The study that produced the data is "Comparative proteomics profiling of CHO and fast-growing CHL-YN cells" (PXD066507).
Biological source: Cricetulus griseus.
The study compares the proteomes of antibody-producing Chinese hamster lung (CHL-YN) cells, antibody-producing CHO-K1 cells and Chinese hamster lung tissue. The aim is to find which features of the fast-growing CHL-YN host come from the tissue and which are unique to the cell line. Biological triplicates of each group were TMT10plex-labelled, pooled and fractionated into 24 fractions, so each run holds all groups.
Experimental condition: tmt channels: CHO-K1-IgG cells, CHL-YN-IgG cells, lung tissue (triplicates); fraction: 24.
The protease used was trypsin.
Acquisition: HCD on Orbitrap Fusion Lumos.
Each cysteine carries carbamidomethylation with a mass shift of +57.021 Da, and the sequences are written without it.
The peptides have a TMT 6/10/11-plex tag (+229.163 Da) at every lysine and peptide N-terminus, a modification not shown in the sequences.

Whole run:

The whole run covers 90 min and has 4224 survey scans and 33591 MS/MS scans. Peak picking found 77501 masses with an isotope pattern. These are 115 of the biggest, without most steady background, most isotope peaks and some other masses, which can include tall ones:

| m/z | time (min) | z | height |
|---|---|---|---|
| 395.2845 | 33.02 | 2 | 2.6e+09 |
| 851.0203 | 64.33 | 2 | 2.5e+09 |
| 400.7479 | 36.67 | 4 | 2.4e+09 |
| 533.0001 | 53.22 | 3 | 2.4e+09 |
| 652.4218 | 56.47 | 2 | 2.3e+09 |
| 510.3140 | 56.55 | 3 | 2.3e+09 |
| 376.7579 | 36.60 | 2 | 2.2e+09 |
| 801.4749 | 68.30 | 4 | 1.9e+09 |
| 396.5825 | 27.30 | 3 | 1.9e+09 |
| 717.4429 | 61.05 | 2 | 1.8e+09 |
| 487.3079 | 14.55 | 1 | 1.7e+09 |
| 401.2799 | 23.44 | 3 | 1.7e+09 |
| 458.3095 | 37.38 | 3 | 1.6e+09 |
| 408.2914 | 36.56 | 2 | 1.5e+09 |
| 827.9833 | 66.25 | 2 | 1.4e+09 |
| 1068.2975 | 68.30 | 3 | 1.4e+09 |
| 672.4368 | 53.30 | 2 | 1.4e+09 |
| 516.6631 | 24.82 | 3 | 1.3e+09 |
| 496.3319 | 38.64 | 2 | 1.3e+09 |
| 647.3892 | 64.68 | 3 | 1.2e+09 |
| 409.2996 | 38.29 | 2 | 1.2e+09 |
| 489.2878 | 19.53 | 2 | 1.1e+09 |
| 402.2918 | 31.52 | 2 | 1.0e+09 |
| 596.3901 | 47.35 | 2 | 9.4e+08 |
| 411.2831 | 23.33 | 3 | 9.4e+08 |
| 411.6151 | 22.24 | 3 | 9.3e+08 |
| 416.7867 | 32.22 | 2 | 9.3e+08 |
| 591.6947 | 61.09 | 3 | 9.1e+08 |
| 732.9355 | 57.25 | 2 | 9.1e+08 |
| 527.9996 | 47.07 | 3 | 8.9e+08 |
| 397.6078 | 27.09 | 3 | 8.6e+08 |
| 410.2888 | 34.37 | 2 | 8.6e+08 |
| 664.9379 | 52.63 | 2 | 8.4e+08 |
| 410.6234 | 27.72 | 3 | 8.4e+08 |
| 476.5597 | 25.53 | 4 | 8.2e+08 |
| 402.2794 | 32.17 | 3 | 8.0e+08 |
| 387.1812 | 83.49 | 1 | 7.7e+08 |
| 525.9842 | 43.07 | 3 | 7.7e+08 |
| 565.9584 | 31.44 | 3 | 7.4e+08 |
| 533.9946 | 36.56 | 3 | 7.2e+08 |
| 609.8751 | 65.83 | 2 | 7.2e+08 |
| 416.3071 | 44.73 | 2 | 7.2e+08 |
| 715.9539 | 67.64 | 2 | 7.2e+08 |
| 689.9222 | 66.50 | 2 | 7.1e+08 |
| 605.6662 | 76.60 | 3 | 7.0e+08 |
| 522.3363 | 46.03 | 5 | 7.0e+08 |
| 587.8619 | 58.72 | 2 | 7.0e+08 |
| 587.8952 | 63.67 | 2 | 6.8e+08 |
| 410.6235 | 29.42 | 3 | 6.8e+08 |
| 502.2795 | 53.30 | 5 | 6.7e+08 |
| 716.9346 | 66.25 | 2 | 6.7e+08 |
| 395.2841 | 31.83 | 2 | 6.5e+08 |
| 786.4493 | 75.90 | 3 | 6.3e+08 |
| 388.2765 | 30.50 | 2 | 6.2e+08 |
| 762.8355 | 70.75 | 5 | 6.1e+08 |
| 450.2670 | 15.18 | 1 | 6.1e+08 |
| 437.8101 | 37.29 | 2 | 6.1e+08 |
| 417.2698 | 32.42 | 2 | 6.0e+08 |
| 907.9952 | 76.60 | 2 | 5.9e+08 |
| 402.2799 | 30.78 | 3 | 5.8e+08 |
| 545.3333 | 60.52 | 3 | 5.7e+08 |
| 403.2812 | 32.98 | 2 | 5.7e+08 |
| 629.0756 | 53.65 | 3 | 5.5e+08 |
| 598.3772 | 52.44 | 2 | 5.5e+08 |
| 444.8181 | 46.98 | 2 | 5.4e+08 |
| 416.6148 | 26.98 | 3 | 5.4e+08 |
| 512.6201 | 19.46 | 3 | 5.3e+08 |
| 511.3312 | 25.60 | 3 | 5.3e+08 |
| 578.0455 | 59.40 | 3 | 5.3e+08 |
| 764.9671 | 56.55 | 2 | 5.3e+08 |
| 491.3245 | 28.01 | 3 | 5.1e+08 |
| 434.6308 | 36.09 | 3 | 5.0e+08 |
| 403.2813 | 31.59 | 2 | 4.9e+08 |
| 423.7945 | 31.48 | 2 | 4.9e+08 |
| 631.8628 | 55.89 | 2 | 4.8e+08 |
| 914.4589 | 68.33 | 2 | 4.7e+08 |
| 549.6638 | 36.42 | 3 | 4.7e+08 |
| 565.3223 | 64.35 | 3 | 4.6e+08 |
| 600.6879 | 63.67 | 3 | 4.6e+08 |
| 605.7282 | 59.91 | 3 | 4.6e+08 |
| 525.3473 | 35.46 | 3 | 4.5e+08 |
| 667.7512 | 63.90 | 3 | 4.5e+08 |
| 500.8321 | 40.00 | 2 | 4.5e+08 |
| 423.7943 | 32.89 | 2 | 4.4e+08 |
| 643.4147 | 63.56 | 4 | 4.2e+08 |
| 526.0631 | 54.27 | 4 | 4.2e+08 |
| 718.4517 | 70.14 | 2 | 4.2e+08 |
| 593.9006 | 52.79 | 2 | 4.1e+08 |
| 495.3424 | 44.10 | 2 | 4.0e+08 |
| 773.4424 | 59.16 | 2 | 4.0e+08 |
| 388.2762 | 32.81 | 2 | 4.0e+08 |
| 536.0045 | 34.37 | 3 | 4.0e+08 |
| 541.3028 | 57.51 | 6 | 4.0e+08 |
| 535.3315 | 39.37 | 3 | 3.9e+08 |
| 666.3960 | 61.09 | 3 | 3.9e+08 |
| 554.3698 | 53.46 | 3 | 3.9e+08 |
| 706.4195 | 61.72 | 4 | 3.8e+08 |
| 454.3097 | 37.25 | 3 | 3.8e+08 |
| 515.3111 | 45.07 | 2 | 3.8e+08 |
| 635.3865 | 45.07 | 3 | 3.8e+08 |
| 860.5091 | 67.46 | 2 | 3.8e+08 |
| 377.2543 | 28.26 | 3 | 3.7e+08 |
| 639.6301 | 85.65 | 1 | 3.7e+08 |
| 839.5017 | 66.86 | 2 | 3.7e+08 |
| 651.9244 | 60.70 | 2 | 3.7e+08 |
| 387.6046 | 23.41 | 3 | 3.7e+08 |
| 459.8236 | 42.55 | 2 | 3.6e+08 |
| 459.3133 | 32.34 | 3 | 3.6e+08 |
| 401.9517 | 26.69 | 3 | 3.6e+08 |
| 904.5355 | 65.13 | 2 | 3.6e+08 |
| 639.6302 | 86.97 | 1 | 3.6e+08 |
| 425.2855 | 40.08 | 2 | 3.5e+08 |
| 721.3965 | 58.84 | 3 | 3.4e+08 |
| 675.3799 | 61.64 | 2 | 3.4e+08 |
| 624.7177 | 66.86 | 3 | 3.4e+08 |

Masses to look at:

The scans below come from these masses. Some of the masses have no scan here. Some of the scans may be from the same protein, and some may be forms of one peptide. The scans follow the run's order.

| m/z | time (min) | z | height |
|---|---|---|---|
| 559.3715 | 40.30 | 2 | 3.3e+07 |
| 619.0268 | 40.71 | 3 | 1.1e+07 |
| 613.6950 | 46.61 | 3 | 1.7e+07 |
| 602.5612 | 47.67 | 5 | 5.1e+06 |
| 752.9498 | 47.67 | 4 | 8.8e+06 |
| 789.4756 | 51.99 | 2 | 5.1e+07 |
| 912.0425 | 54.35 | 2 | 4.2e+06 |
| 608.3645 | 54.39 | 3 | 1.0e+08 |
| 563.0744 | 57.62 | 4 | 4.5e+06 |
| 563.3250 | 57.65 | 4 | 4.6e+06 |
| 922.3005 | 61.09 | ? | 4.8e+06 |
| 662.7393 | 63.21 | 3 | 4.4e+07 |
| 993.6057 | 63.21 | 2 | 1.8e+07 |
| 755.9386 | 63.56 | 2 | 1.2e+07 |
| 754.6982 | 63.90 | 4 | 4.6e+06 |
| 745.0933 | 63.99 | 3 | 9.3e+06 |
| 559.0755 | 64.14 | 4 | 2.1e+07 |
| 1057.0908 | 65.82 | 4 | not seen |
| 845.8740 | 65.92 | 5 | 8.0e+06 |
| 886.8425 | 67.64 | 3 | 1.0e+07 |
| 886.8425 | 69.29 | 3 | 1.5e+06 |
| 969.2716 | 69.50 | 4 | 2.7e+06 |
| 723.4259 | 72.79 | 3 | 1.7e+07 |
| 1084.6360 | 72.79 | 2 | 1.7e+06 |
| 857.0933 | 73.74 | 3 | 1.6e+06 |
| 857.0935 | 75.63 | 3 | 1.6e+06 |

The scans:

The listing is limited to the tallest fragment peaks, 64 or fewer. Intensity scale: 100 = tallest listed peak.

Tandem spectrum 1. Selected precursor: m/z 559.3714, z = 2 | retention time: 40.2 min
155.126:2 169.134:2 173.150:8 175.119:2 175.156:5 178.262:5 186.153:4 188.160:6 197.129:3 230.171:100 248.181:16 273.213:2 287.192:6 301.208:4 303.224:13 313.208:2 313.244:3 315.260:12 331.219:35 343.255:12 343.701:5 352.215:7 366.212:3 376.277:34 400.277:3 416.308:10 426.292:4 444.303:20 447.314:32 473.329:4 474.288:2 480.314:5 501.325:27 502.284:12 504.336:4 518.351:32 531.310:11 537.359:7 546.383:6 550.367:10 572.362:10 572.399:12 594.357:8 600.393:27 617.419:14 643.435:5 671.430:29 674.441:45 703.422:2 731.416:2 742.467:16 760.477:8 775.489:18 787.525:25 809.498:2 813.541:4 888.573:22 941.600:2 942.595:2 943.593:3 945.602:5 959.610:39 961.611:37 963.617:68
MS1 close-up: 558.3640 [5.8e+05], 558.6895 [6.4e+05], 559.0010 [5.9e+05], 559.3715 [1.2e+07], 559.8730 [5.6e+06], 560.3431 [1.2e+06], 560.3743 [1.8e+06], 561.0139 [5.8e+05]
Matched peaks: y1 +K = 376.277, y2 +A = 447.314, y3 +A = 518.351, y4 +V = 617.419, y5 +G = 674.441, y6 +I = 787.525, b1 +T = 331.219, b2 +I = 444.303, b3 +G = 501.325, b4 +V = 600.393, b5 +A = 671.430, b6 +A = 742.467, b2-H2O = 426.292, a1 = 303.224, a2 = 416.308, a3 = 473.329, a4 = 572.399, a5 = 643.435, precursor-H2O 2+ = 550.367, whole tag = 230.171
Rank 1: TIGVAAK (0.99)

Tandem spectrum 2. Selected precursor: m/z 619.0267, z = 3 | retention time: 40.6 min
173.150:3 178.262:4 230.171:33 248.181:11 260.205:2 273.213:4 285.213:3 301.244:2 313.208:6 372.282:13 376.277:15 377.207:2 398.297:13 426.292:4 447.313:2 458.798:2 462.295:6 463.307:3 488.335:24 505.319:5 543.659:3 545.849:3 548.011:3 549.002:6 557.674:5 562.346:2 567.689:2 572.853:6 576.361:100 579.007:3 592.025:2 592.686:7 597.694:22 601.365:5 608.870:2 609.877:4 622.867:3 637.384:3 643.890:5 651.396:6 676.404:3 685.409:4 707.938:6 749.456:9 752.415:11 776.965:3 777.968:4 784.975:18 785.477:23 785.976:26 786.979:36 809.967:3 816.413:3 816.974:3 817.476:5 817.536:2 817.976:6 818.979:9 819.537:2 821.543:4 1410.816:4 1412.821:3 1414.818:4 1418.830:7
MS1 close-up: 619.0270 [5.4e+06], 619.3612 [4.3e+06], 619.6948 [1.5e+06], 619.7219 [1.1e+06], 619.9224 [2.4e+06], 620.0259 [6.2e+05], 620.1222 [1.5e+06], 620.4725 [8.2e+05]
Matched peaks: y1 +K = 376.277, y2 +E = 505.319, y4 2+ +KL = 488.335, y5 2+ +D = 545.849, y6 2+ +Q = 609.877, b1 +M[+15.9949] = 377.207, b2-CH4SO = 426.292, b5-CH4SO = 816.413, a2 = 462.295, precursor-CH4SO 3+ = 597.694, whole tag = 230.171
Rank 1: M[+15.9949]IM[+15.9949]QDKLEK (0.90)

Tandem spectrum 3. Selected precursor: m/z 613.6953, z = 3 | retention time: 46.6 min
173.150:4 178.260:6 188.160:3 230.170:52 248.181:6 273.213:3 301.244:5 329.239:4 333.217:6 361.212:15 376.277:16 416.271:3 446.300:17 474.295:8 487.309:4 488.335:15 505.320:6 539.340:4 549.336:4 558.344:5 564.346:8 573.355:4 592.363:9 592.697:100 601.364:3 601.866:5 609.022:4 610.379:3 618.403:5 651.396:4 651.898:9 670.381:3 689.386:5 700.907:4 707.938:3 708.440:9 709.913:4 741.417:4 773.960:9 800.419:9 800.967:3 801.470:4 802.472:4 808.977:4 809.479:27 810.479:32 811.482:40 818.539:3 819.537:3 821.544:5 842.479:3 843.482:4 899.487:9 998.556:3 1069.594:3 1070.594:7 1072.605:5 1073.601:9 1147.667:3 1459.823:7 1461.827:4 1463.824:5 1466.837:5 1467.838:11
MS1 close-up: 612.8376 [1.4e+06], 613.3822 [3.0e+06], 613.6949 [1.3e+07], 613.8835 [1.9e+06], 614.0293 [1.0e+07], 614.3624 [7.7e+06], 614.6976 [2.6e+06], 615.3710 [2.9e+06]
Compared with scan 2, the neutral mass is about 15.99 Da lighter. Recurring here: that scan's y1, y2 and y4 2+. Moved by the same mass: that scan's b1 to 361.212.
Matched peaks: y1 +K = 376.277, y2 +E = 505.320, y3 +L = 618.403, y4 2+ +K = 488.335, b1 +M = 361.212, b2 +I = 474.295, y2-H2O = 487.309, b5-CH4SO = 800.419, a1 = 333.217, a2 = 446.300, precursor-CH4SO 3+ = 592.363, whole tag = 230.170
Rank 1: MIM[+15.9949]QDKLEK (0.99)

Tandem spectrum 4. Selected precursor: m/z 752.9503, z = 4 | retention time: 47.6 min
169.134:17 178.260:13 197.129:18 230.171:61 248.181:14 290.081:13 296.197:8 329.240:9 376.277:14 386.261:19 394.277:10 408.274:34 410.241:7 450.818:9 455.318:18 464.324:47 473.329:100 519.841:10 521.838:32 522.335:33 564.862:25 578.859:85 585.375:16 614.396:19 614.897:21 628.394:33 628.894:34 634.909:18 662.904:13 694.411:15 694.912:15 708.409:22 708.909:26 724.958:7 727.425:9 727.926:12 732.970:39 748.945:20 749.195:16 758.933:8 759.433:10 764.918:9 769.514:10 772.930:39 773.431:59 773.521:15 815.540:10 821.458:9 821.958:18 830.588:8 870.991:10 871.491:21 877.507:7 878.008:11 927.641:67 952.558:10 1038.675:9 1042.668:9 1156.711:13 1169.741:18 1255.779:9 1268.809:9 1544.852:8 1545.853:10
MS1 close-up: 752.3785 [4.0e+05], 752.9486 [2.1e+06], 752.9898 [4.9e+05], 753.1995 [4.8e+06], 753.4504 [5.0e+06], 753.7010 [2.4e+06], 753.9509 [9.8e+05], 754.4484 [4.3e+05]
Matched peaks: y1 +K = 376.277, y2 +P = 473.329, y3 +K = 830.588, y4 +P = 927.641, y4 2+ = 464.324, y6 +NQ = 1169.741, y6 2+ = 585.375, y7 +V = 1268.809, y7 2+ = 634.909, y9 2+ +PV = 732.970, y11 2+ +CE = 877.507, b1 +V = 329.240, b3 +KE = 815.540, b3 2+ = 408.274, b5 +LN = 1042.668, b5 2+ = 521.838, b6 +N = 1156.711, b6 2+ = 578.859, b7 +V = 1255.779, b7 2+ = 628.394, b8 2+ +C = 708.409, b9 +E = 1544.852, b9 2+ = 772.930, b10 2+ +P = 821.458, b11 2+ +V = 870.991, y2-H2O = 455.318, y5-NH3 = 1038.675, y5-NH3 2+ = 519.841, int PV-CO = 169.134, int PV = 197.129, int CE = 290.081, int PVV = 296.197, int PVVN = 410.241, whole tag = 230.171, b5 2+ 13C = 522.335, b7 2+ 13C = 628.894, b8 2+ 13C = 708.909, b9 2+ 13C = 773.431, b11 2+ 13C = 871.491, y11 2+ 13C = 878.008, b9 13C = 1545.853
Rank 1: VKELNNVCEPVVNQPKPK (0.99)

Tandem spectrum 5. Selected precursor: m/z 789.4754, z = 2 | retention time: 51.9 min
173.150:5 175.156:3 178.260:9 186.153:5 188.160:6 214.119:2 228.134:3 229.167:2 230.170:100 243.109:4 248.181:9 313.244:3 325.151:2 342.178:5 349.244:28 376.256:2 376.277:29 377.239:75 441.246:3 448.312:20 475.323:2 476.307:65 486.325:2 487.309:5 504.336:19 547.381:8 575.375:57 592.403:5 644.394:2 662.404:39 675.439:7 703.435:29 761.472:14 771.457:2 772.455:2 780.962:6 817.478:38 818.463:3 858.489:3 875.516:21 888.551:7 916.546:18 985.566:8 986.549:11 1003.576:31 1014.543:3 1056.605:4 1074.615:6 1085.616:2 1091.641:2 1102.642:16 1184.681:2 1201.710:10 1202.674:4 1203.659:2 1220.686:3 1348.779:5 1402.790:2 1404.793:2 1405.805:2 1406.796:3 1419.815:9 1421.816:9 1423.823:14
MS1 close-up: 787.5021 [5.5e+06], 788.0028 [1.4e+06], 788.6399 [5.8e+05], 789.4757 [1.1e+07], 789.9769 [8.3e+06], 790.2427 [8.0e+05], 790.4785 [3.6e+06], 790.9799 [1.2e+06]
Matched peaks: y1 +K = 376.277, y2 +Q = 504.336, y4 +SA = 662.404, y5 +V = 761.472, y6 +N = 875.516, y8 +VQ = 1102.642, y9 +V = 1201.710, b1 +F = 377.239, b2 +V = 476.307, b3 +V = 575.375, b4 +Q = 703.435, b5 +N = 817.478, b6 +V = 916.546, b7 +S = 1003.576, b8 +A = 1074.615, b9 +Q = 1202.674, y2-H2O = 486.325, y2-NH3 = 487.309, y4-H2O = 644.394, y6-NH3 = 858.489, y8-NH3 = 1085.616, b7-H2O = 985.566, b7-NH3 = 986.549, b8-H2O = 1056.605, a1 = 349.244, a2 = 448.312, a3 = 547.381, a4 = 675.439, a6 = 888.551, precursor-NH3 2+ = 780.962, int NV = 214.119, int VQ = 228.134, int QN = 243.109, int VQN = 342.178, int VVQN = 441.246, whole tag = 230.170
Rank 1: FVVQNVSAQK (0.99)

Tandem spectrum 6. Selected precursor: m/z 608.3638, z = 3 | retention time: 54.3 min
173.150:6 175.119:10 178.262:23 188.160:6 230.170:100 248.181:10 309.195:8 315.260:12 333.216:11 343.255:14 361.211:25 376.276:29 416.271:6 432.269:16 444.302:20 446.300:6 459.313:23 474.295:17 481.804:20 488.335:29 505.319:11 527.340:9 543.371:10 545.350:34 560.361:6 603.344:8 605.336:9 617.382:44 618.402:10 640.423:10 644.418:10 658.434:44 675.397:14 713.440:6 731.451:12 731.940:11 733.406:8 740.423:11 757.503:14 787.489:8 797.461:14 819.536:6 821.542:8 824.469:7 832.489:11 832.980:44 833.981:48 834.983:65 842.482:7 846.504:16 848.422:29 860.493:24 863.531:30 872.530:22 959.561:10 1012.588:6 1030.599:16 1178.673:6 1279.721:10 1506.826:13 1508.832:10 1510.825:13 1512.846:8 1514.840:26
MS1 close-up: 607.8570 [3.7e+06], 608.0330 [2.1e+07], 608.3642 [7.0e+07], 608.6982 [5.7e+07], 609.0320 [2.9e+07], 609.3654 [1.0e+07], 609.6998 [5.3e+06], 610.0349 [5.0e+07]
Compared with scan 3, this peptide measures about 15.99 Da lighter. Shared peaks include scan 3's b1, b2, y1, y2, y3 and y4 2+.
Matched peaks: y1 +K = 376.276, y2 +E = 505.319, y3 +L = 618.402, y4 2+ +K = 488.335, y7 2+ +MQD = 675.397, y8 2+ +I = 731.940, b1 +M = 361.211, b2 +I = 474.295, b3 +M = 605.336, b5 +QD = 848.422, b6 2+ +K = 603.344, a1 = 333.216, a2 = 446.300, whole tag = 230.170
Rank 1: MIMQDKLEK (0.99)
Likely co-fragmented peptide: ITVTSEVPFSKR/3 at m/z 608.03, with y1 = 175.119, b2 = 444.302, b3 = 543.371, b4 = 644.418, b5 = 731.451, b6 = 860.493, y5 = 863.531, b7 = 959.561, y8 = 1178.673, y9 = 1279.721

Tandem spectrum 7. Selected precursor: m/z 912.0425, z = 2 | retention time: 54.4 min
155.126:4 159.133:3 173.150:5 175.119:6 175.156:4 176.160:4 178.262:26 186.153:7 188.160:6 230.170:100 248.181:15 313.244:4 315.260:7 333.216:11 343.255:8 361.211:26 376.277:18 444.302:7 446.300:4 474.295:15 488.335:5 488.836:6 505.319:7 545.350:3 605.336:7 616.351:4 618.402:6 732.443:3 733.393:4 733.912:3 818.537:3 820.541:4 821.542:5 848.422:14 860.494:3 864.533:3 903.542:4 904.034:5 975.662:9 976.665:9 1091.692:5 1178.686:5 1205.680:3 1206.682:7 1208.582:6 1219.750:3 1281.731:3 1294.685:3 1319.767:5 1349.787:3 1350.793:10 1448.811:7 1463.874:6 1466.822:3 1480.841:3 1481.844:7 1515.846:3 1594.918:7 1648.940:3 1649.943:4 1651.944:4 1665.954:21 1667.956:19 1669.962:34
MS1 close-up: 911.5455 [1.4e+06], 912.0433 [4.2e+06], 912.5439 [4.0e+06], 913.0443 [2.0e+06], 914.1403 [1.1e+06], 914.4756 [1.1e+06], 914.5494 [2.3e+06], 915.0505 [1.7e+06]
The same neutral mass as scan 6, at another charge and at about the same time. Shared peaks include that scan's b1, b2, b3, b5, y1, y2, y3 and y4 2+.
Matched peaks: y1 +K = 376.277, y2 +E = 505.319, y3 +L = 618.402, y4 +K = 975.662, y4 2+ = 488.335, y7 +MQD = 1349.787, b1 +M = 361.211, b2 +I = 474.295, b3 +M = 605.336, b4 +Q = 733.393, b5 +D = 848.422, b6 +K = 1205.680, a1 = 333.216, a2 = 446.300, whole tag = 230.170, y4 2+ 13C = 488.836, y4 13C = 976.665
Rank 1: MIMQDKLEK (0.99)

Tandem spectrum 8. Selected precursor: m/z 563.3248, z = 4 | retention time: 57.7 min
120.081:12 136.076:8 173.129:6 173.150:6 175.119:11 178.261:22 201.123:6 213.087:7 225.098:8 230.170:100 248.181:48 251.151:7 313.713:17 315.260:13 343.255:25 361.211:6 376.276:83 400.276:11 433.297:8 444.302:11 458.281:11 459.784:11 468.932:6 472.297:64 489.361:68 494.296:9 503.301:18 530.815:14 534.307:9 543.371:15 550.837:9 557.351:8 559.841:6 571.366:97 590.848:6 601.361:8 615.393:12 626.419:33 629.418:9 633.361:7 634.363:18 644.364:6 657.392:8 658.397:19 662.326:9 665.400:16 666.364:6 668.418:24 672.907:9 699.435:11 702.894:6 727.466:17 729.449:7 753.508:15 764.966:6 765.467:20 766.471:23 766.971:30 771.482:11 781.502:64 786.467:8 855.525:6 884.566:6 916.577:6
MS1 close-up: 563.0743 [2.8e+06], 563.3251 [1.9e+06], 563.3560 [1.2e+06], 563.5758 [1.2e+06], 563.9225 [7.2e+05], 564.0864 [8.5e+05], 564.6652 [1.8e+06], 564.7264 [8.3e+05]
Matched peaks: y1 +K = 376.276, y2 +L = 489.361, y3 +H = 626.419, y3 2+ = 313.713, y4 +T = 727.466, y5 +Q = 855.525, y9 2+ = 666.364, b1 +I = 343.255, b2 +E = 472.297, b3 +V = 571.366, b4 +P = 668.418, b5 +L = 781.502, b6 2+ +H = 459.784, b7 2+ +S = 503.301, b8 2+ +L = 559.841, b9 2+ +M[+15.9949] = 633.361, y9-CH4SO 2+ = 634.363, b7-H2O 2+ = 494.296, b8-H2O 2+ = 550.837, a1 = 315.260, a2 = 444.302, a3 = 543.371, a5 = 753.508, int SL-CO = 173.129, int SL = 201.123, int HS = 225.098, int LH = 251.151, whole tag = 230.170
Rank 1: IEVPLHSLM[+15.9949]EQTHLK picked at isotope +1 (0.99)

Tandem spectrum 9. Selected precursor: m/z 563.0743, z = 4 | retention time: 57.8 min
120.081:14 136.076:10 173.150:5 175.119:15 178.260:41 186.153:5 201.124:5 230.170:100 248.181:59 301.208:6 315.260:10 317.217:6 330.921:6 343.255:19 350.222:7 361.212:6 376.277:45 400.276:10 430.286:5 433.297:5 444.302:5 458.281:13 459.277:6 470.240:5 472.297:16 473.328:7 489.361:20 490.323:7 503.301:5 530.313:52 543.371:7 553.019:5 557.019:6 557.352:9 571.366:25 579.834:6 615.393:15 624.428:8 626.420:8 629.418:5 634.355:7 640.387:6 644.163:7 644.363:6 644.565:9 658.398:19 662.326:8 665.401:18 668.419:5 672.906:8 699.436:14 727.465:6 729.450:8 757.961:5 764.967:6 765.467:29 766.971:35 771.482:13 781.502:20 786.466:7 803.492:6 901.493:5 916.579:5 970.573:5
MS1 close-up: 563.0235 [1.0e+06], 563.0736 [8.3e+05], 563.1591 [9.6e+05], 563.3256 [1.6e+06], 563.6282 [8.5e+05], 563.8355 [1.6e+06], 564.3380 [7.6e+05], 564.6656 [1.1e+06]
Matched peaks: y1 +K = 376.277, y2 +L = 489.361, y3 +H = 626.420, y4 +T = 727.465, b1 +I = 343.255, b2 +E = 472.297, b3 +V = 571.366, b4 +P = 668.419, b5 +L = 781.502, b7 2+ +HS = 503.301, a1 = 315.260, a2 = 444.302, a3 = 543.371, whole tag = 230.170
Rank 1: IEVPLHSLM[+15.9949]EQTHLK (0.99)

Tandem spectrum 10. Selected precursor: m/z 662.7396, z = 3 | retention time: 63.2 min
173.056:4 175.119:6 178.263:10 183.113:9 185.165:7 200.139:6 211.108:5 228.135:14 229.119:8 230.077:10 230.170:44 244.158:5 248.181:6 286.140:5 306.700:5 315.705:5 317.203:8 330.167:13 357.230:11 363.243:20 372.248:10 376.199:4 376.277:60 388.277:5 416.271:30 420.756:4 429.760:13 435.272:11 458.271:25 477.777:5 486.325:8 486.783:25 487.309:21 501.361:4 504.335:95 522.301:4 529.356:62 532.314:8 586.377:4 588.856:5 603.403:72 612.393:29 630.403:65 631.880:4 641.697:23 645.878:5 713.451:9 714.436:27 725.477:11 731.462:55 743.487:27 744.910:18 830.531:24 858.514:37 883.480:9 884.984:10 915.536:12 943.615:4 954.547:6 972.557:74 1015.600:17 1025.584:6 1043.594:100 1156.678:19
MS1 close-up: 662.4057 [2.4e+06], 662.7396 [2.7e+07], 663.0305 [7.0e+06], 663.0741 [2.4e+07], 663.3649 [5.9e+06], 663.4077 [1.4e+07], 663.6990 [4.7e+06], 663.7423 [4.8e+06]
Matched peaks: y1 +K = 376.277, y2 +Q = 504.335, y3 +V = 603.403, y4 +Q = 731.462, y5 +V = 830.531, y6 +L = 943.615, b1 +S = 317.203, b2 +V = 416.271, b3 +I = 529.356, b4 +T = 630.403, b5 +L = 743.487, b6 +D = 858.514, b7 +G = 915.536, b8 +G = 972.557, b9 +A = 1043.594, b10 +L = 1156.678, y2-H2O = 486.325, y2-NH3 = 487.309, y2-NH3 2+ = 244.158, y3-NH3 = 586.377, y4-H2O = 713.451, y4-NH3 = 714.436, b4-H2O = 612.393, b5-H2O = 725.477, b8-H2O = 954.547, b9-H2O = 1025.584, a2 = 388.277, a3 = 501.361, a9 = 1015.600, int DG = 173.056, int VQ-CO = 200.139, int VQ = 228.135, int LD = 229.119, int DGG = 230.077, int LDG = 286.140, int TLD = 330.167, whole tag = 230.170
Rank 1: SVITLDGGALVQVQK (0.99)

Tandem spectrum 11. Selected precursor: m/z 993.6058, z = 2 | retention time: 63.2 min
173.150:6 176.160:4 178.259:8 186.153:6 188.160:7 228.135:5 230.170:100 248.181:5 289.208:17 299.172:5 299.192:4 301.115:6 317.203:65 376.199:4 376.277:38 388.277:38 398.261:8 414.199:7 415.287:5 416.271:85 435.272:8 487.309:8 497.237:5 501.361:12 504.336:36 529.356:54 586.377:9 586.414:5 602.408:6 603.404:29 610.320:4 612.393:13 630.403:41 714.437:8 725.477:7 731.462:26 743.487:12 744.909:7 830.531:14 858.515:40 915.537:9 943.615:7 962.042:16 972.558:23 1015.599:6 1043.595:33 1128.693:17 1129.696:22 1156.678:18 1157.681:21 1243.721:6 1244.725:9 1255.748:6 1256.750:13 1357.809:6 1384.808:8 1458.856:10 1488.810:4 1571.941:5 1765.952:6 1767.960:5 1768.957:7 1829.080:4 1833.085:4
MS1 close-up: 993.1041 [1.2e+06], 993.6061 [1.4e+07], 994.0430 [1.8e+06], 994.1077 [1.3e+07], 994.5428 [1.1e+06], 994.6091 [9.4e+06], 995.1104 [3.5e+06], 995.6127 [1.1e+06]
The same neutral mass as scan 10, in a different charge state and at about the same time. Recurring here: scan 10's b9, b10, y1, y2, y3, y4, y5 and y6.
Matched peaks: y1 +K = 376.277, y2 +Q = 504.336, y3 +V = 603.404, y4 +Q = 731.462, y5 +V = 830.531, y6 +L = 943.615, y9 +GGA = 1128.693, y10 +D = 1243.721, b1 +S = 317.203, b2 +V = 416.271, b3 +I = 529.356, b4 +T = 630.403, b5 +L = 743.487, b6 +D = 858.515, b7 +G = 915.537, b8 +G = 972.558, b9 +A = 1043.595, b10 +L = 1156.678, b11 +V = 1255.748, y2-NH3 = 487.309, y3-NH3 = 586.377, y4-NH3 = 714.437, b2-H2O = 398.261, b4-H2O = 612.393, b5-H2O = 725.477, a1 = 289.208, a2 = 388.277, a3 = 501.361, a4 = 602.408, a9 = 1015.599, int VQ = 228.135, int GGAL = 299.172, int DGGA = 301.115, whole tag = 230.170, y9 13C = 1129.696, b10 13C = 1157.681, y10 13C = 1244.725
Rank 1: SVITLDGGALVQVQK (0.99)

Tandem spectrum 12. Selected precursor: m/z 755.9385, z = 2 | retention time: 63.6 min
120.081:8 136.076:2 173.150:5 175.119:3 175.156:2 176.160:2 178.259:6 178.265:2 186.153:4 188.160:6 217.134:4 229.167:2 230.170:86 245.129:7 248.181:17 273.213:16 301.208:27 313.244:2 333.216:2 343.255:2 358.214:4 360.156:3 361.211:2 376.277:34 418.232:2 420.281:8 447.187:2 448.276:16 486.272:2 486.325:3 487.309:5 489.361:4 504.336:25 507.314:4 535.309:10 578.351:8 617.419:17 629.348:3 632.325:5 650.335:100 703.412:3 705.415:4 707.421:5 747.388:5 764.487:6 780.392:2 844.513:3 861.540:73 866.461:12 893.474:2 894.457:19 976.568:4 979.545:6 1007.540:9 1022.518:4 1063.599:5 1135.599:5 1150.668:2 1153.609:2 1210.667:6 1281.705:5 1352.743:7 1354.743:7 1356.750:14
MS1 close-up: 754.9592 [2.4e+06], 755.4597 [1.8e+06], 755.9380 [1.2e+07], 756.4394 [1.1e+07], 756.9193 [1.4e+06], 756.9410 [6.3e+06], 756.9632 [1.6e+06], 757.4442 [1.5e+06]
Matched peaks: y1 +K = 376.277, y2 +Q = 504.336, y3 +I = 617.419, y4 +F = 764.487, y5 +P = 861.540, y6 +D = 976.568, y7 +S = 1063.599, y8 +F = 1210.667, b1 +A = 301.208, b2 +F = 448.276, b3 +S = 535.309, b4 +D = 650.335, b5 +P = 747.388, b6 +F = 894.457, b7 +I = 1007.540, b8 +Q = 1135.599, y2-H2O = 486.325, y2-NH3 = 487.309, y5-NH3 = 844.513, b4-H2O = 632.325, a1 = 273.213, a2 = 420.281, a3 = 507.314, a6 = 866.461, a7 = 979.545, int PF-CO = 217.134, int PF = 245.129, int PFI = 358.214, int DPF = 360.156, int FSDP = 447.187, int PFIQ = 486.272, imm F = 120.081, whole tag = 230.170
Rank 1: AFSDPFIQK (0.99)

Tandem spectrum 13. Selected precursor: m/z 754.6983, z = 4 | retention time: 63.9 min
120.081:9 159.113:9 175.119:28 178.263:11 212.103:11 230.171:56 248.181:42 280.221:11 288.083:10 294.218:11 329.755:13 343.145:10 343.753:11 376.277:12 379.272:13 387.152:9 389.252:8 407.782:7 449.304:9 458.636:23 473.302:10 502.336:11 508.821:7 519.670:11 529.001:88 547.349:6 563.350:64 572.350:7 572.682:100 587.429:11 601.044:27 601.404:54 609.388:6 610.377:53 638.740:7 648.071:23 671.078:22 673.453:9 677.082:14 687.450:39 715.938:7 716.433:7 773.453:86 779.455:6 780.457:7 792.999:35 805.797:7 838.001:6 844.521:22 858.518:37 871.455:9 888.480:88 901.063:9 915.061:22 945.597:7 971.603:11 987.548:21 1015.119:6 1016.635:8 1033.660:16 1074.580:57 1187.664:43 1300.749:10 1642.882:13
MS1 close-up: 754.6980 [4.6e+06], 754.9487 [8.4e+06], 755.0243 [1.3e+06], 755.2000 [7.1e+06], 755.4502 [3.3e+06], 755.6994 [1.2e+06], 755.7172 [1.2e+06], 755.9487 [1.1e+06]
Matched peaks: y1 +R = 175.119, y3 +TI = 389.252, y4 +I = 502.336, y5 +V = 601.404, y6 +D = 716.433, y7 +G = 773.453, y8 +N[+0.9840] = 888.480, y9 +V = 987.548, y10 +S = 1074.580, y11 +I = 1187.664, y12 +I = 1300.749, y15 +PNM = 1642.882, b1 +K = 587.429, b1 2+ = 294.218, b2 2+ +V = 343.753, b3 2+ +A = 379.272, b4 2+ +G = 407.782, b5 +M = 945.597, b5 2+ = 473.302, b6 +A = 1016.635, b6 2+ = 508.821, b7 2+ +K = 687.450, b7 3+ = 458.636, b9 2+ +PN = 792.999, b9 3+ = 529.001, b10 2+ +M = 858.518, b10 3+ = 572.682, b11 2+ +I = 915.061, b11 3+ = 610.377, b12 2+ +I = 971.603, b12 3+ = 648.071, b13 2+ +S = 1015.119, b13 3+ = 677.082, b17 3+ = 805.797, y8-NH3 = 871.455, int PN = 212.103, int N[+0.9840]GD = 288.083, int PNM = 343.145, int VN[+0.9840]GD = 387.152, whole tag = 230.171
Rank 1: KVAGMAKPNMIISVN[+0.9840]GDVITIR (0.99)

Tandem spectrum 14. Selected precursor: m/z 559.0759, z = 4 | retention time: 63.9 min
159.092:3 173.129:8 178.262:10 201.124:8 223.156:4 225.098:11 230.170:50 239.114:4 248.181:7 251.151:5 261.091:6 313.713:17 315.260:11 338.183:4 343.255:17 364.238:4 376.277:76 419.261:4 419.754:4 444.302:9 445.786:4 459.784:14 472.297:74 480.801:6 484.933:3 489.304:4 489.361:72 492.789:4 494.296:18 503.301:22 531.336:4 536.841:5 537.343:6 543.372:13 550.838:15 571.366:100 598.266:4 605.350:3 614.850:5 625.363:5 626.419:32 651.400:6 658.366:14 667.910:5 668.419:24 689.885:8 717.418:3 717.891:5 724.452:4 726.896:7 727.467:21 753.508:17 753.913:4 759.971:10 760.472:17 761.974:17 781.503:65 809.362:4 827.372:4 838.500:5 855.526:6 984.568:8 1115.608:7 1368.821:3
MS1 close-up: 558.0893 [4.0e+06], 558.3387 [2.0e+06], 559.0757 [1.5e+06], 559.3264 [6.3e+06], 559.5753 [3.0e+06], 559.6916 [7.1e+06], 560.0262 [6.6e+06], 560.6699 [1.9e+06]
Against scan 9, this peptide measures about 15.99 Da lighter. The peaks in common include that scan's b3, b4, b5, b7 2+, y1, y2, y3 and y4.
Matched peaks: y1 +K = 376.277, y2 +L = 489.361, y3 +H = 626.419, y3 2+ = 313.713, y4 +T = 727.467, y4 2+ = 364.238, y5 +Q = 855.526, y6 +E = 984.568, y6 2+ = 492.789, y7 +M = 1115.608, y8 2+ +L = 614.850, y9 2+ +S = 658.366, y10 2+ +H = 726.896, y10 3+ = 484.933, b1 +I = 343.255, b2 +E = 472.297, b3 +V = 571.366, b4 +P = 668.419, b5 +L = 781.503, b6 2+ +H = 459.784, b7 2+ +S = 503.301, b9 2+ +LM = 625.363, b10 2+ +E = 689.885, b11 2+ +Q = 753.913, y5-NH3 = 838.500, y5-H2O 2+ = 419.261, y5-NH3 2+ = 419.754, y10-H2O 2+ = 717.891, b7-H2O 2+ = 494.296, b8-H2O 2+ = 550.838, a1 = 315.260, a2 = 444.302, a3 = 543.372, a5 = 753.508, int SL-CO = 173.129, int SL = 201.124, int LH-CO = 223.156, int HS = 225.098, int TH = 239.114, int LH = 251.151, int ME = 261.091, int LHS = 338.183, whole tag = 230.170
Rank 1: IEVPLHSLMEQTHLK (0.99)

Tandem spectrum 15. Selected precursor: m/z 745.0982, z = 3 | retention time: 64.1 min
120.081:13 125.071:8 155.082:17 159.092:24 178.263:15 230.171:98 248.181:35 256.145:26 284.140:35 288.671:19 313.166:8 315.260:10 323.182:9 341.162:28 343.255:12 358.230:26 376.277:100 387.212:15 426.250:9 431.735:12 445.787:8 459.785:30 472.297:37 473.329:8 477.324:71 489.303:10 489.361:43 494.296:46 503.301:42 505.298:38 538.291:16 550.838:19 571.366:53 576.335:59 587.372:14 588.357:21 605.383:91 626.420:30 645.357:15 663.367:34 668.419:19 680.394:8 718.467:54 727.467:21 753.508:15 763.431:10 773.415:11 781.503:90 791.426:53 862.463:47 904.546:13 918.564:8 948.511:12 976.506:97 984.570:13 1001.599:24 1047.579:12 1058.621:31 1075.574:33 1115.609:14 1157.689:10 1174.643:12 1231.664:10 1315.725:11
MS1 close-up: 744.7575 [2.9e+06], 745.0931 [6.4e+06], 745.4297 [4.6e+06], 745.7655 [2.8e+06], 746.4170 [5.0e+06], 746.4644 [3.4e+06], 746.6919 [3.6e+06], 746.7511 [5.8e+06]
The same neutral mass as scan 14, in a different charge state and at about the same time. Shared peaks include scan 14's b6 2+, b7 2+, y1, y2, y3, y4, y6 and y7.
Matched peaks: y1 +K = 376.277, y2 +L = 489.361, y3 +H = 626.420, y4 +T = 727.467, y6 +EQ = 984.570, y7 +M = 1115.609, y9 +SL = 1315.725, b1 +I = 343.255, b2 +E = 472.297, b3 +V = 571.366, b4 +P = 668.419, b5 +L = 781.503, b6 +H = 918.564, b6 2+ = 459.785, b7 2+ +S = 503.301, b7-H2O 2+ = 494.296, b8-H2O 2+ = 550.838, a1 = 315.260, a5 = 753.508, whole tag = 230.171
Rank 1: IEVPLHSLMEQTHLK (0.99)
Likely co-fragmented peptide: QFASQANVVGPWIQTK/3 at m/z 744.76, with y2 = 477.324, b2 = 505.298, b3 = 576.335, y3 = 605.383, b4 = 663.367, y4 = 718.467, b5 = 791.426, b6 = 862.463, y5 = 904.546, b7 = 976.506, y6 = 1001.599, y7 = 1058.621, b8 = 1075.574, y8 = 1157.689, b9 = 1174.643, b10 = 1231.664

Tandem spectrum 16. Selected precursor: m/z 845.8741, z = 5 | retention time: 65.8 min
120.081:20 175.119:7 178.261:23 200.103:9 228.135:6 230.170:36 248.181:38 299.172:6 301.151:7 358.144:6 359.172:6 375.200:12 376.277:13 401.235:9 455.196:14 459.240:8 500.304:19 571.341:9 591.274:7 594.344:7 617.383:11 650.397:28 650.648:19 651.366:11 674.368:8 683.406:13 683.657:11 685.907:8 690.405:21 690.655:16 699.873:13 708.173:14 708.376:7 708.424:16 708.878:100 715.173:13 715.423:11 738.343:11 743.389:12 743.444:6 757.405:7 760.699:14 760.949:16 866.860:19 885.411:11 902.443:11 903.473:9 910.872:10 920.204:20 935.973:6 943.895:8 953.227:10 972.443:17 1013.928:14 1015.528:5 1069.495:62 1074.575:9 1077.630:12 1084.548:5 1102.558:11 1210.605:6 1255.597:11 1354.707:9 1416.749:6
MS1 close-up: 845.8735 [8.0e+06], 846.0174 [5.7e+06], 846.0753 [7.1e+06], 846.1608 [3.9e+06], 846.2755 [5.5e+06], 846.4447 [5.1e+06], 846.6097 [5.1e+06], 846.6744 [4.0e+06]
Matched peaks: y1 +R = 175.119, y3 +AE = 375.200, y5 +TD = 591.274, y6 +F = 738.343, y7 +F = 885.411, y8 +S = 972.443, y9 +P = 1069.495, y11 +SV = 1255.597, b15 3+ = 866.860, b16 3+ +C = 920.204, b17 3+ +V = 953.227, imm F = 120.081, whole tag = 230.170
Rank 1: LKETAENNLKKPVTDCVISVPSFFTDAER (0.90)

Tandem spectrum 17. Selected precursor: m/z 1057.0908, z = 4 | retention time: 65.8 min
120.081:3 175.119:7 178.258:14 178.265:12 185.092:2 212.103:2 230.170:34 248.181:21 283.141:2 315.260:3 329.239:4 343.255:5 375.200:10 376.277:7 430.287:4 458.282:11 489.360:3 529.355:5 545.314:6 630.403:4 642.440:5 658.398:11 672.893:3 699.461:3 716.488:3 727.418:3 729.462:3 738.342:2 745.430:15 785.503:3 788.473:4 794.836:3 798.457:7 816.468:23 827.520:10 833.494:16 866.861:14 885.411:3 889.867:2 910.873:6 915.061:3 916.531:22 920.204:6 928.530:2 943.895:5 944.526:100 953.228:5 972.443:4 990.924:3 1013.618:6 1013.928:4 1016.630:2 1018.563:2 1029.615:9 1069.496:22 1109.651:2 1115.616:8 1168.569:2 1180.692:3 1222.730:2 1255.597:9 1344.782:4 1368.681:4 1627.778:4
Same neutral mass as scan 16, in a different charge state and at about the same time. Recurring here: that scan's b17 3+, y1, y3, y6, y7, y8, y9 and y11.
Matched peaks: y1 +R = 175.119, y3 +AE = 375.200, y6 +FTD = 738.342, y7 +F = 885.411, y8 +S = 972.443, y9 +P = 1069.496, y10 +V = 1168.569, y11 +S = 1255.597, y12 +I = 1368.681, y14 +CV = 1627.778, b1 +L = 343.255, b10 2+ = 915.061, b11 3+ +K = 729.462, b13 3+ +PV = 794.836, b15 3+ +TD = 866.861, b16 3+ +C = 920.204, b17 3+ +V = 953.228, b18 3+ +I = 990.924, a1 = 315.260, imm F = 120.081, whole tag = 230.170
Rank 1: LKETAENNLKKPVTDCVISVPSFFTDAER (0.99)

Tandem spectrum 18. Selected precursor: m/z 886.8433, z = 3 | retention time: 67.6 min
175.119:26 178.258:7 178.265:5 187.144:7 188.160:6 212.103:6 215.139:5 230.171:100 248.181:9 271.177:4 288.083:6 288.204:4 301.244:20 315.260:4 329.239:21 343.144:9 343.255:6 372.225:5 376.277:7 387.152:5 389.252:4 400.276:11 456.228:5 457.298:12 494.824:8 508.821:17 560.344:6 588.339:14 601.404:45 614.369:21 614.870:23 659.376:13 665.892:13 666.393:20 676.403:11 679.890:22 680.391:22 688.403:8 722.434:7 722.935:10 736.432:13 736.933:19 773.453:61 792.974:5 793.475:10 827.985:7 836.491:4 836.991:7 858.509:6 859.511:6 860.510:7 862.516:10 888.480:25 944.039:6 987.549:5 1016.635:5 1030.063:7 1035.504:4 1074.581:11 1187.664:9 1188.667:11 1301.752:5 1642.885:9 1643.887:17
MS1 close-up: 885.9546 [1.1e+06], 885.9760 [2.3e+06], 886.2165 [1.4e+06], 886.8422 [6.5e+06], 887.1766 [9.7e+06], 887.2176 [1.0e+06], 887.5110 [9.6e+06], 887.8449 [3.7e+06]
Relative to scan 13, this peptide measures about 357.26 Da lighter. The peaks in common include that scan's y3, y5, y7, y8, y9, y10, y11 and y15. Shifted by that mass, divided by the ion's charge: that scan's b5 to 588.339 (b4 here), b6 to 659.376 (b5 here), b7 2+ to 508.821 (b6 2+ here), b9 2+ to 614.369 (b8 2+ here), b10 2+ to 679.890 (b9 2+ here).
Matched peaks: y1 +R = 175.119, y2 +I = 288.204, y3 +T = 389.252, y5 +VI = 601.404, y7 +GD = 773.453, y8 +N[+0.9840] = 888.480, y9 +V = 987.549, y10 +S = 1074.581, y11 +I = 1187.664, y15 = 1642.885, b1 +V = 329.239, b2 +A = 400.276, b3 +G = 457.298, b4 +M = 588.339, b5 +A = 659.376, b6 +K = 1016.635, b6 2+ = 508.821, b8 2+ +PN = 614.369, b9 2+ +M = 679.890, b10 2+ +I = 736.432, b11 2+ +I = 792.974, b12 2+ +S = 836.491, y2-NH3 = 271.177, y3-NH3 = 372.225, a1 = 301.244, a4 = 560.344, int IT-CO = 187.144, int PN = 212.103, int IT = 215.139, int N[+0.9840]GD = 288.083, int PNM = 343.144, int VN[+0.9840]GD = 387.152, int PNMI = 456.228, whole tag = 230.171, b8 2+ 13C = 614.870, b9 2+ 13C = 680.391, b10 2+ 13C = 736.933, b11 2+ 13C = 793.475, b12 2+ 13C = 836.991, y11 13C = 1188.667, y15 13C = 1643.887
Rank 1: VAGMAKPNMIISVN[+0.9840]GDVITIR (0.99)

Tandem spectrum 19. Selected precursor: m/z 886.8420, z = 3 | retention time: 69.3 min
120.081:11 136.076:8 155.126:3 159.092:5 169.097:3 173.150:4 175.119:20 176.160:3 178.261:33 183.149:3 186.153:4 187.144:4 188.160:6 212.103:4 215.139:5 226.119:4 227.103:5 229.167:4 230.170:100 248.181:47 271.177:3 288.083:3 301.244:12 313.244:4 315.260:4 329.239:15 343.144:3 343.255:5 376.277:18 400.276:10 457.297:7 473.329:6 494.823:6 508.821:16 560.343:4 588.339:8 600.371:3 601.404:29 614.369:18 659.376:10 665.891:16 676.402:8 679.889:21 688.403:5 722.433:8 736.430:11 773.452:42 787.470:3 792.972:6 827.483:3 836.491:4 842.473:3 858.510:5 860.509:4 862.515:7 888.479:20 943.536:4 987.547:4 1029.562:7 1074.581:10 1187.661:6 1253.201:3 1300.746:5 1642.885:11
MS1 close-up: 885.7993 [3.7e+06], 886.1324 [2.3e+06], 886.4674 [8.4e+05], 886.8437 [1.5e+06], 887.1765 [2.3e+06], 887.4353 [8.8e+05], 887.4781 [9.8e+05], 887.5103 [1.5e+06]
Same precursor as scan 18, but 2 min later. Recurring here: scan 18's y1, y5, y7, y8, y9, y10, y11 and y15.
Matched peaks: y1 +R = 175.119, y5 = 601.404, y7 +GD = 773.452, y8 +N[+0.9840] = 888.479, y9 +V = 987.547, y10 +S = 1074.581, y11 +I = 1187.661, y12 +I = 1300.746, y15 +PNM = 1642.885, b1 +V = 329.239, b2 +A = 400.276, b3 +G = 457.297, b4 +M = 588.339, b5 +A = 659.376, b6 2+ +K = 508.821, b8 2+ +PN = 614.369, b9 2+ +M = 679.889, b10 2+ +I = 736.430, b11 2+ +I = 792.972, b12 2+ +S = 836.491, b14 2+ +VN[+0.9840] = 943.536, b16 2+ +GD = 1029.562, y2-NH3 = 271.177, b12-H2O 2+ = 827.483, a1 = 301.244, a4 = 560.343, int IT-CO = 187.144, int PN = 212.103, int IT = 215.139, int N[+0.9840]GD = 288.083, int PNM = 343.144, whole tag = 230.170
Rank 1: VAGMAKPNMIISVN[+0.9840]GDVITIR (0.99)

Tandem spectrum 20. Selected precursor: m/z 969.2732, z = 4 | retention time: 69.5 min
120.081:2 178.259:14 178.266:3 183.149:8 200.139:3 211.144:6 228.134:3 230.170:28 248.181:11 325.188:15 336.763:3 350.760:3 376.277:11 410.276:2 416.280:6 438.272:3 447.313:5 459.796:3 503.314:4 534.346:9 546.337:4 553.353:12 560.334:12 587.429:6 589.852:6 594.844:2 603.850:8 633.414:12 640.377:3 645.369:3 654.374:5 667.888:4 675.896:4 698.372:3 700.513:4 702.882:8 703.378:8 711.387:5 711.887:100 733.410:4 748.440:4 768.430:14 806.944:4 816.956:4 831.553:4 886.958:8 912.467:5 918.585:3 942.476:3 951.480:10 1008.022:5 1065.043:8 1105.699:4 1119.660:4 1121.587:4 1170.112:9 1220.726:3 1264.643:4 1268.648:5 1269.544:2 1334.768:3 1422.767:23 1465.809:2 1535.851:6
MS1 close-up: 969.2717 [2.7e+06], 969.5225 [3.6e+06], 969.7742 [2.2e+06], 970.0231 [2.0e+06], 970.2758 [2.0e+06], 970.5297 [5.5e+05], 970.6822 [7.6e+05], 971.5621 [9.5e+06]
Matched peaks: y1 +K = 376.277, y2 +A = 447.313, y3 +S = 534.346, y4 +V = 633.414, y5 +D = 748.440, y6 +K = 1105.699, y6 2+ = 553.353, y7 +D = 1220.726, y8 +N = 1334.768, y8 2+ = 667.888, y9 +M = 1465.809, y9 2+ = 733.410, y10 2+ +F = 806.944, y11 2+ +C = 886.958, y12 2+ +E = 951.480, y13 2+ +I = 1008.022, y14 2+ +N = 1065.043, y15 2+ +L = 1121.587, y16 2+ +P = 1170.112, b1 +K = 587.429, b2 +L = 700.513, b2 2+ = 350.760, b3 +M = 831.553, b3 2+ = 416.280, b4 +S = 918.585, b4 2+ = 459.796, b5 2+ +S = 503.314, b6 +N = 1119.660, b6 2+ = 560.334, b7 2+ +S = 603.850, b8 2+ +T = 654.374, b9 +D = 1422.767, b9 2+ = 711.887, b10 +L = 1535.851, b10 2+ = 768.430, b11 2+ +P = 816.956, y12-H2O 2+ = 942.476, b7-H2O 2+ = 594.844, b8-H2O 2+ = 645.369, b9-H2O 2+ = 702.882, b9-NH3 2+ = 703.378, int LP-CO = 183.149, int LN-CO = 200.139, int LP = 211.144, int LN = 228.134, int PLN = 325.188, int LPLN = 438.272, imm F = 120.081, whole tag = 230.170
Rank 1: KLMSSNSTDLPLNIECFMNDKDVSAK (0.99)

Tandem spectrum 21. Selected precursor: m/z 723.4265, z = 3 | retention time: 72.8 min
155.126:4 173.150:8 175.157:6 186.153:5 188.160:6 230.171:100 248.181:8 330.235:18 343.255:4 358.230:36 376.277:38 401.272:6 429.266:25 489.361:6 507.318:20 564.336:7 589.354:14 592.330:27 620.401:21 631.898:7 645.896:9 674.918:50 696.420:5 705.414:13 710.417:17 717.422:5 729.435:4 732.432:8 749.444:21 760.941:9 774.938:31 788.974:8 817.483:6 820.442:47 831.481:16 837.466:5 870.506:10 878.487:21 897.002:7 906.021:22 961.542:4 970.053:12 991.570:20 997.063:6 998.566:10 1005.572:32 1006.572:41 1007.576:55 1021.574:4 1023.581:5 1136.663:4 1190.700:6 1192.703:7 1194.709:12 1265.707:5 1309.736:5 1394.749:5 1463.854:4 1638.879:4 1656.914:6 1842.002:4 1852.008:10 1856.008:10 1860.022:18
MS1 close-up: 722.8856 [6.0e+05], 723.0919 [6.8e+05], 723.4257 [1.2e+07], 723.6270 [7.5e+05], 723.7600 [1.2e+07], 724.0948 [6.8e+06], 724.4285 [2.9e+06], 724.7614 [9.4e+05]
Matched peaks: y1 +K = 376.277, y2 +M = 507.318, y3 +L = 620.401, y4 +E = 749.444, y5 +E = 878.487, y6 +L = 991.570, y7 2+ +K = 674.918, y8 +D = 1463.854, y8 2+ = 732.432, y9 2+ +I = 788.974, y10 2+ +Y = 870.506, y11 2+ +A = 906.021, b1 +Q = 358.230, b2 +A = 429.266, b3 +Y = 592.330, b4 +I = 705.414, b5 +D = 820.442, b6 2+ +K = 589.354, b7 2+ +L = 645.896, b8 2+ +E = 710.417, b9 2+ +E = 774.938, b10 2+ +L = 831.481, b11 2+ +M = 897.002, a1 = 330.235, a2 = 401.272, a3 = 564.336, precursor-H2O 3+ = 717.422, int KLEE = 729.435, whole tag = 230.171
Rank 1: QAYIDKLEELMK (0.99)

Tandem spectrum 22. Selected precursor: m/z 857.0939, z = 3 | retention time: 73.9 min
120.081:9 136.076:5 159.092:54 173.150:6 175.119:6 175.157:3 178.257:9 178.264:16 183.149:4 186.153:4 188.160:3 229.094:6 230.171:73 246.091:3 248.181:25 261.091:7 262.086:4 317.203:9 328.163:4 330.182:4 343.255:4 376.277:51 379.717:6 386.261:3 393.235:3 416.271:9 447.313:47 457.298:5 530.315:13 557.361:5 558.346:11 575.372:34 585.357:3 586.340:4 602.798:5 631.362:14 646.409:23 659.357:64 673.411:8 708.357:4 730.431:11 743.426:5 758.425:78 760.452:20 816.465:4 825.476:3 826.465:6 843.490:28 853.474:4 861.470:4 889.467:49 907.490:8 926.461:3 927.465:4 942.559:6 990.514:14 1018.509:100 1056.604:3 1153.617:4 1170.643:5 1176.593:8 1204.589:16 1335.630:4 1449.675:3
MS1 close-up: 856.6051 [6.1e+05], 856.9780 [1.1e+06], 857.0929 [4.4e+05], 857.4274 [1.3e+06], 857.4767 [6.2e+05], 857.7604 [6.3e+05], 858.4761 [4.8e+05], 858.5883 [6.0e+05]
Matched peaks: y1 +K = 376.277, y2 +A = 447.313, y3 +Q = 575.372, y4 +A = 646.409, y5 +N = 760.452, y6 +M[+15.9949] = 907.490, b1 +S = 317.203, b2 +V = 416.271, b3 +N = 530.315, b4 +E = 659.357, b5 +V = 758.425, b6 +M = 889.467, b7 +E = 1018.509, b8 +W = 1204.589, b9 +M = 1335.630, b10 +N = 1449.675, y3-H2O = 557.361, y3-NH3 = 558.346, y5-NH3 = 743.426, y6-CH4SO = 843.490, y7-CH4SO = 942.559, y8-CH4SO = 1056.604, y9-CH4SO = 1170.643, a4 = 631.362, a5 = 730.431, a6 = 861.470, a7 = 990.514, a8 = 1176.593, int NN = 229.094, int MN = 246.091, int ME = 261.091, int M[+15.9949]N = 262.086, int NNV = 328.163, imm W = 159.092, whole tag = 230.171
Rank 1: SVNEVMEWMNNVM[+15.9949]NAQAK (0.99)

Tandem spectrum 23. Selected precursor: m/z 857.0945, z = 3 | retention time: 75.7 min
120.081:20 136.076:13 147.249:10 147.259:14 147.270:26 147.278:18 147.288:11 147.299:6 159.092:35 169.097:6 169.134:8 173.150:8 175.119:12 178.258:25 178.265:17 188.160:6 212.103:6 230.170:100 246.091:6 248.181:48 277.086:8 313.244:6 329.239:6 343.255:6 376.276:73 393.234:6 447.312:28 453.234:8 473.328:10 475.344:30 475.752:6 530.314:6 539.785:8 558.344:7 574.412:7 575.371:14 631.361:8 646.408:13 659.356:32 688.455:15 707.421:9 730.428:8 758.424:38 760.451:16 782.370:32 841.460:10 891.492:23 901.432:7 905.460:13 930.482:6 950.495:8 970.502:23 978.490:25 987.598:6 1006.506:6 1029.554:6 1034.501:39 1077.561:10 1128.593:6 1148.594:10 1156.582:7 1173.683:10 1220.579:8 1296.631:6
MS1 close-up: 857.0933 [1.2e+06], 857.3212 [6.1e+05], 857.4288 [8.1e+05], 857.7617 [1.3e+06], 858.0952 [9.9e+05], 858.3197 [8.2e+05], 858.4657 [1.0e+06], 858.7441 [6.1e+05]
Same precursor as scan 22, but 2 min later. A modification may sit on another residue here, which would move the fragments between the two sites. The peaks in common include scan 22's b3, b4, b5, y1, y2, y3, y4 and y5.
Matched peaks: y1 +K = 376.276, y2 +A = 447.312, y3 +Q = 575.371, y4 +A = 646.408, y5 +N = 760.451, y6 +M = 891.492, b3 +SVN = 530.314, b4 +E = 659.356, b5 +V = 758.424, b6 +M[+15.9949] = 905.460, b7 +E = 1034.501, b8 +W = 1220.579, y3-NH3 = 558.344, b6-CH4SO = 841.460, b7-CH4SO = 970.502, b8-CH4SO = 1156.582, a4 = 631.361, a5 = 730.428, a7 = 1006.506, imm W = 159.092, whole tag = 230.170
Rank 1: SVNEVM[+15.9949]EWMNNVMNAQAK (0.99)
Likely co-fragmented peptide: YMNSGPVVAM[+15.9949]VWEGLNVVK/3 at m/z 856.46, with y2 = 475.344, y3 = 574.412, y4 = 688.455, b5 = 782.370, b7 = 978.490, y7 = 987.598, b8 = 1077.561, b9 = 1148.594, y8 = 1173.683

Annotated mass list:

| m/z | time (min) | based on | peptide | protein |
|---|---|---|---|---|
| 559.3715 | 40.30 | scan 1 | TIGVAAK | HSPH1 |
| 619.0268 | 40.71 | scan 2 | M[+15.9949]IM[+15.9949]QDKLEK | HSPH1 |
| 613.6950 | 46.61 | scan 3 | MIM[+15.9949]QDKLEK | HSPH1 |
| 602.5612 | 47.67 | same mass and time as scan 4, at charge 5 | VKELNNVCEPVVNQPKPK | HSPH1 |
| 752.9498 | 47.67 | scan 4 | VKELNNVCEPVVNQPKPK | HSPH1 |
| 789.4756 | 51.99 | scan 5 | FVVQNVSAQK | HSPH1 |
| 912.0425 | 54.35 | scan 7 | MIMQDKLEK | HSPH1 |
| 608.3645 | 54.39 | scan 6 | MIMQDKLEK | HSPH1 |
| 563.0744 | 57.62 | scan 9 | IEVPLHSLM[+15.9949]EQTHLK | HSPH1 |
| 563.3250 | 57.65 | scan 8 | IEVPLHSLM[+15.9949]EQTHLK picked at isotope +1 | HSPH1 |
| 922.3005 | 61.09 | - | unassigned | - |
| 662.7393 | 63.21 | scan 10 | SVITLDGGALVQVQK | Fabp4 |
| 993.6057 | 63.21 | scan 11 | SVITLDGGALVQVQK | Fabp4 |
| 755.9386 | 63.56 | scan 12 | AFSDPFIQK | HSPH1 |
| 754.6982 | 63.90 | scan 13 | KVAGMAKPNMIISVN[+0.9840]GDVITIR | Fabp4 |
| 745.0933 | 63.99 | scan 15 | IEVPLHSLMEQTHLK | HSPH1 |
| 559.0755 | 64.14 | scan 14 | IEVPLHSLMEQTHLK | HSPH1 |
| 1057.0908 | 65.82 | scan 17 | LKETAENNLKKPVTDCVISVPSFFTDAER | HSPH1 |
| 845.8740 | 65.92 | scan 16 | LKETAENNLKKPVTDCVISVPSFFTDAER | HSPH1 |
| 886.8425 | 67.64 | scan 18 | VAGMAKPNMIISVN[+0.9840]GDVITIR | Fabp4 |
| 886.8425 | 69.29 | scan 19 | VAGMAKPNMIISVN[+0.9840]GDVITIR | Fabp4 |
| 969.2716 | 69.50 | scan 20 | KLMSSNSTDLPLNIECFMNDKDVSAK | HSPH1 |
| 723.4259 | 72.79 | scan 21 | QAYIDKLEELMK | HSPH1 |
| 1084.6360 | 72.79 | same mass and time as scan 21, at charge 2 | QAYIDKLEELMK | HSPH1 |
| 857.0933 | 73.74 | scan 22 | SVNEVMEWMNNVM[+15.9949]NAQAK | HSPH1 |
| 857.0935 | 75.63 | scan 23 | SVNEVM[+15.9949]EWMNNVMNAQAK | HSPH1 |

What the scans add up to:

- Scans 1, 2, 3, 4, 5, 6, 7, 8, 9, 12, 14, 15, 16, 17, 20, 21, 22 and 23: 10 peptides of Heat shock protein 105 kDa (HSPH1, Q60446). These scans cover residues 47-53, 74-82, 125-153, 275-300, 317-331, 462-471, 622-630, 687-698, 755-772 and 790-807 of its 858 residues.
- Scans 10, 11, 13, 18 and 19: 3 peptides of Fatty acid binding protein 4, adipocyte (Fabp4, G3I4E8). These scans cover residues 32-53 and 83-97 of its 132 residues.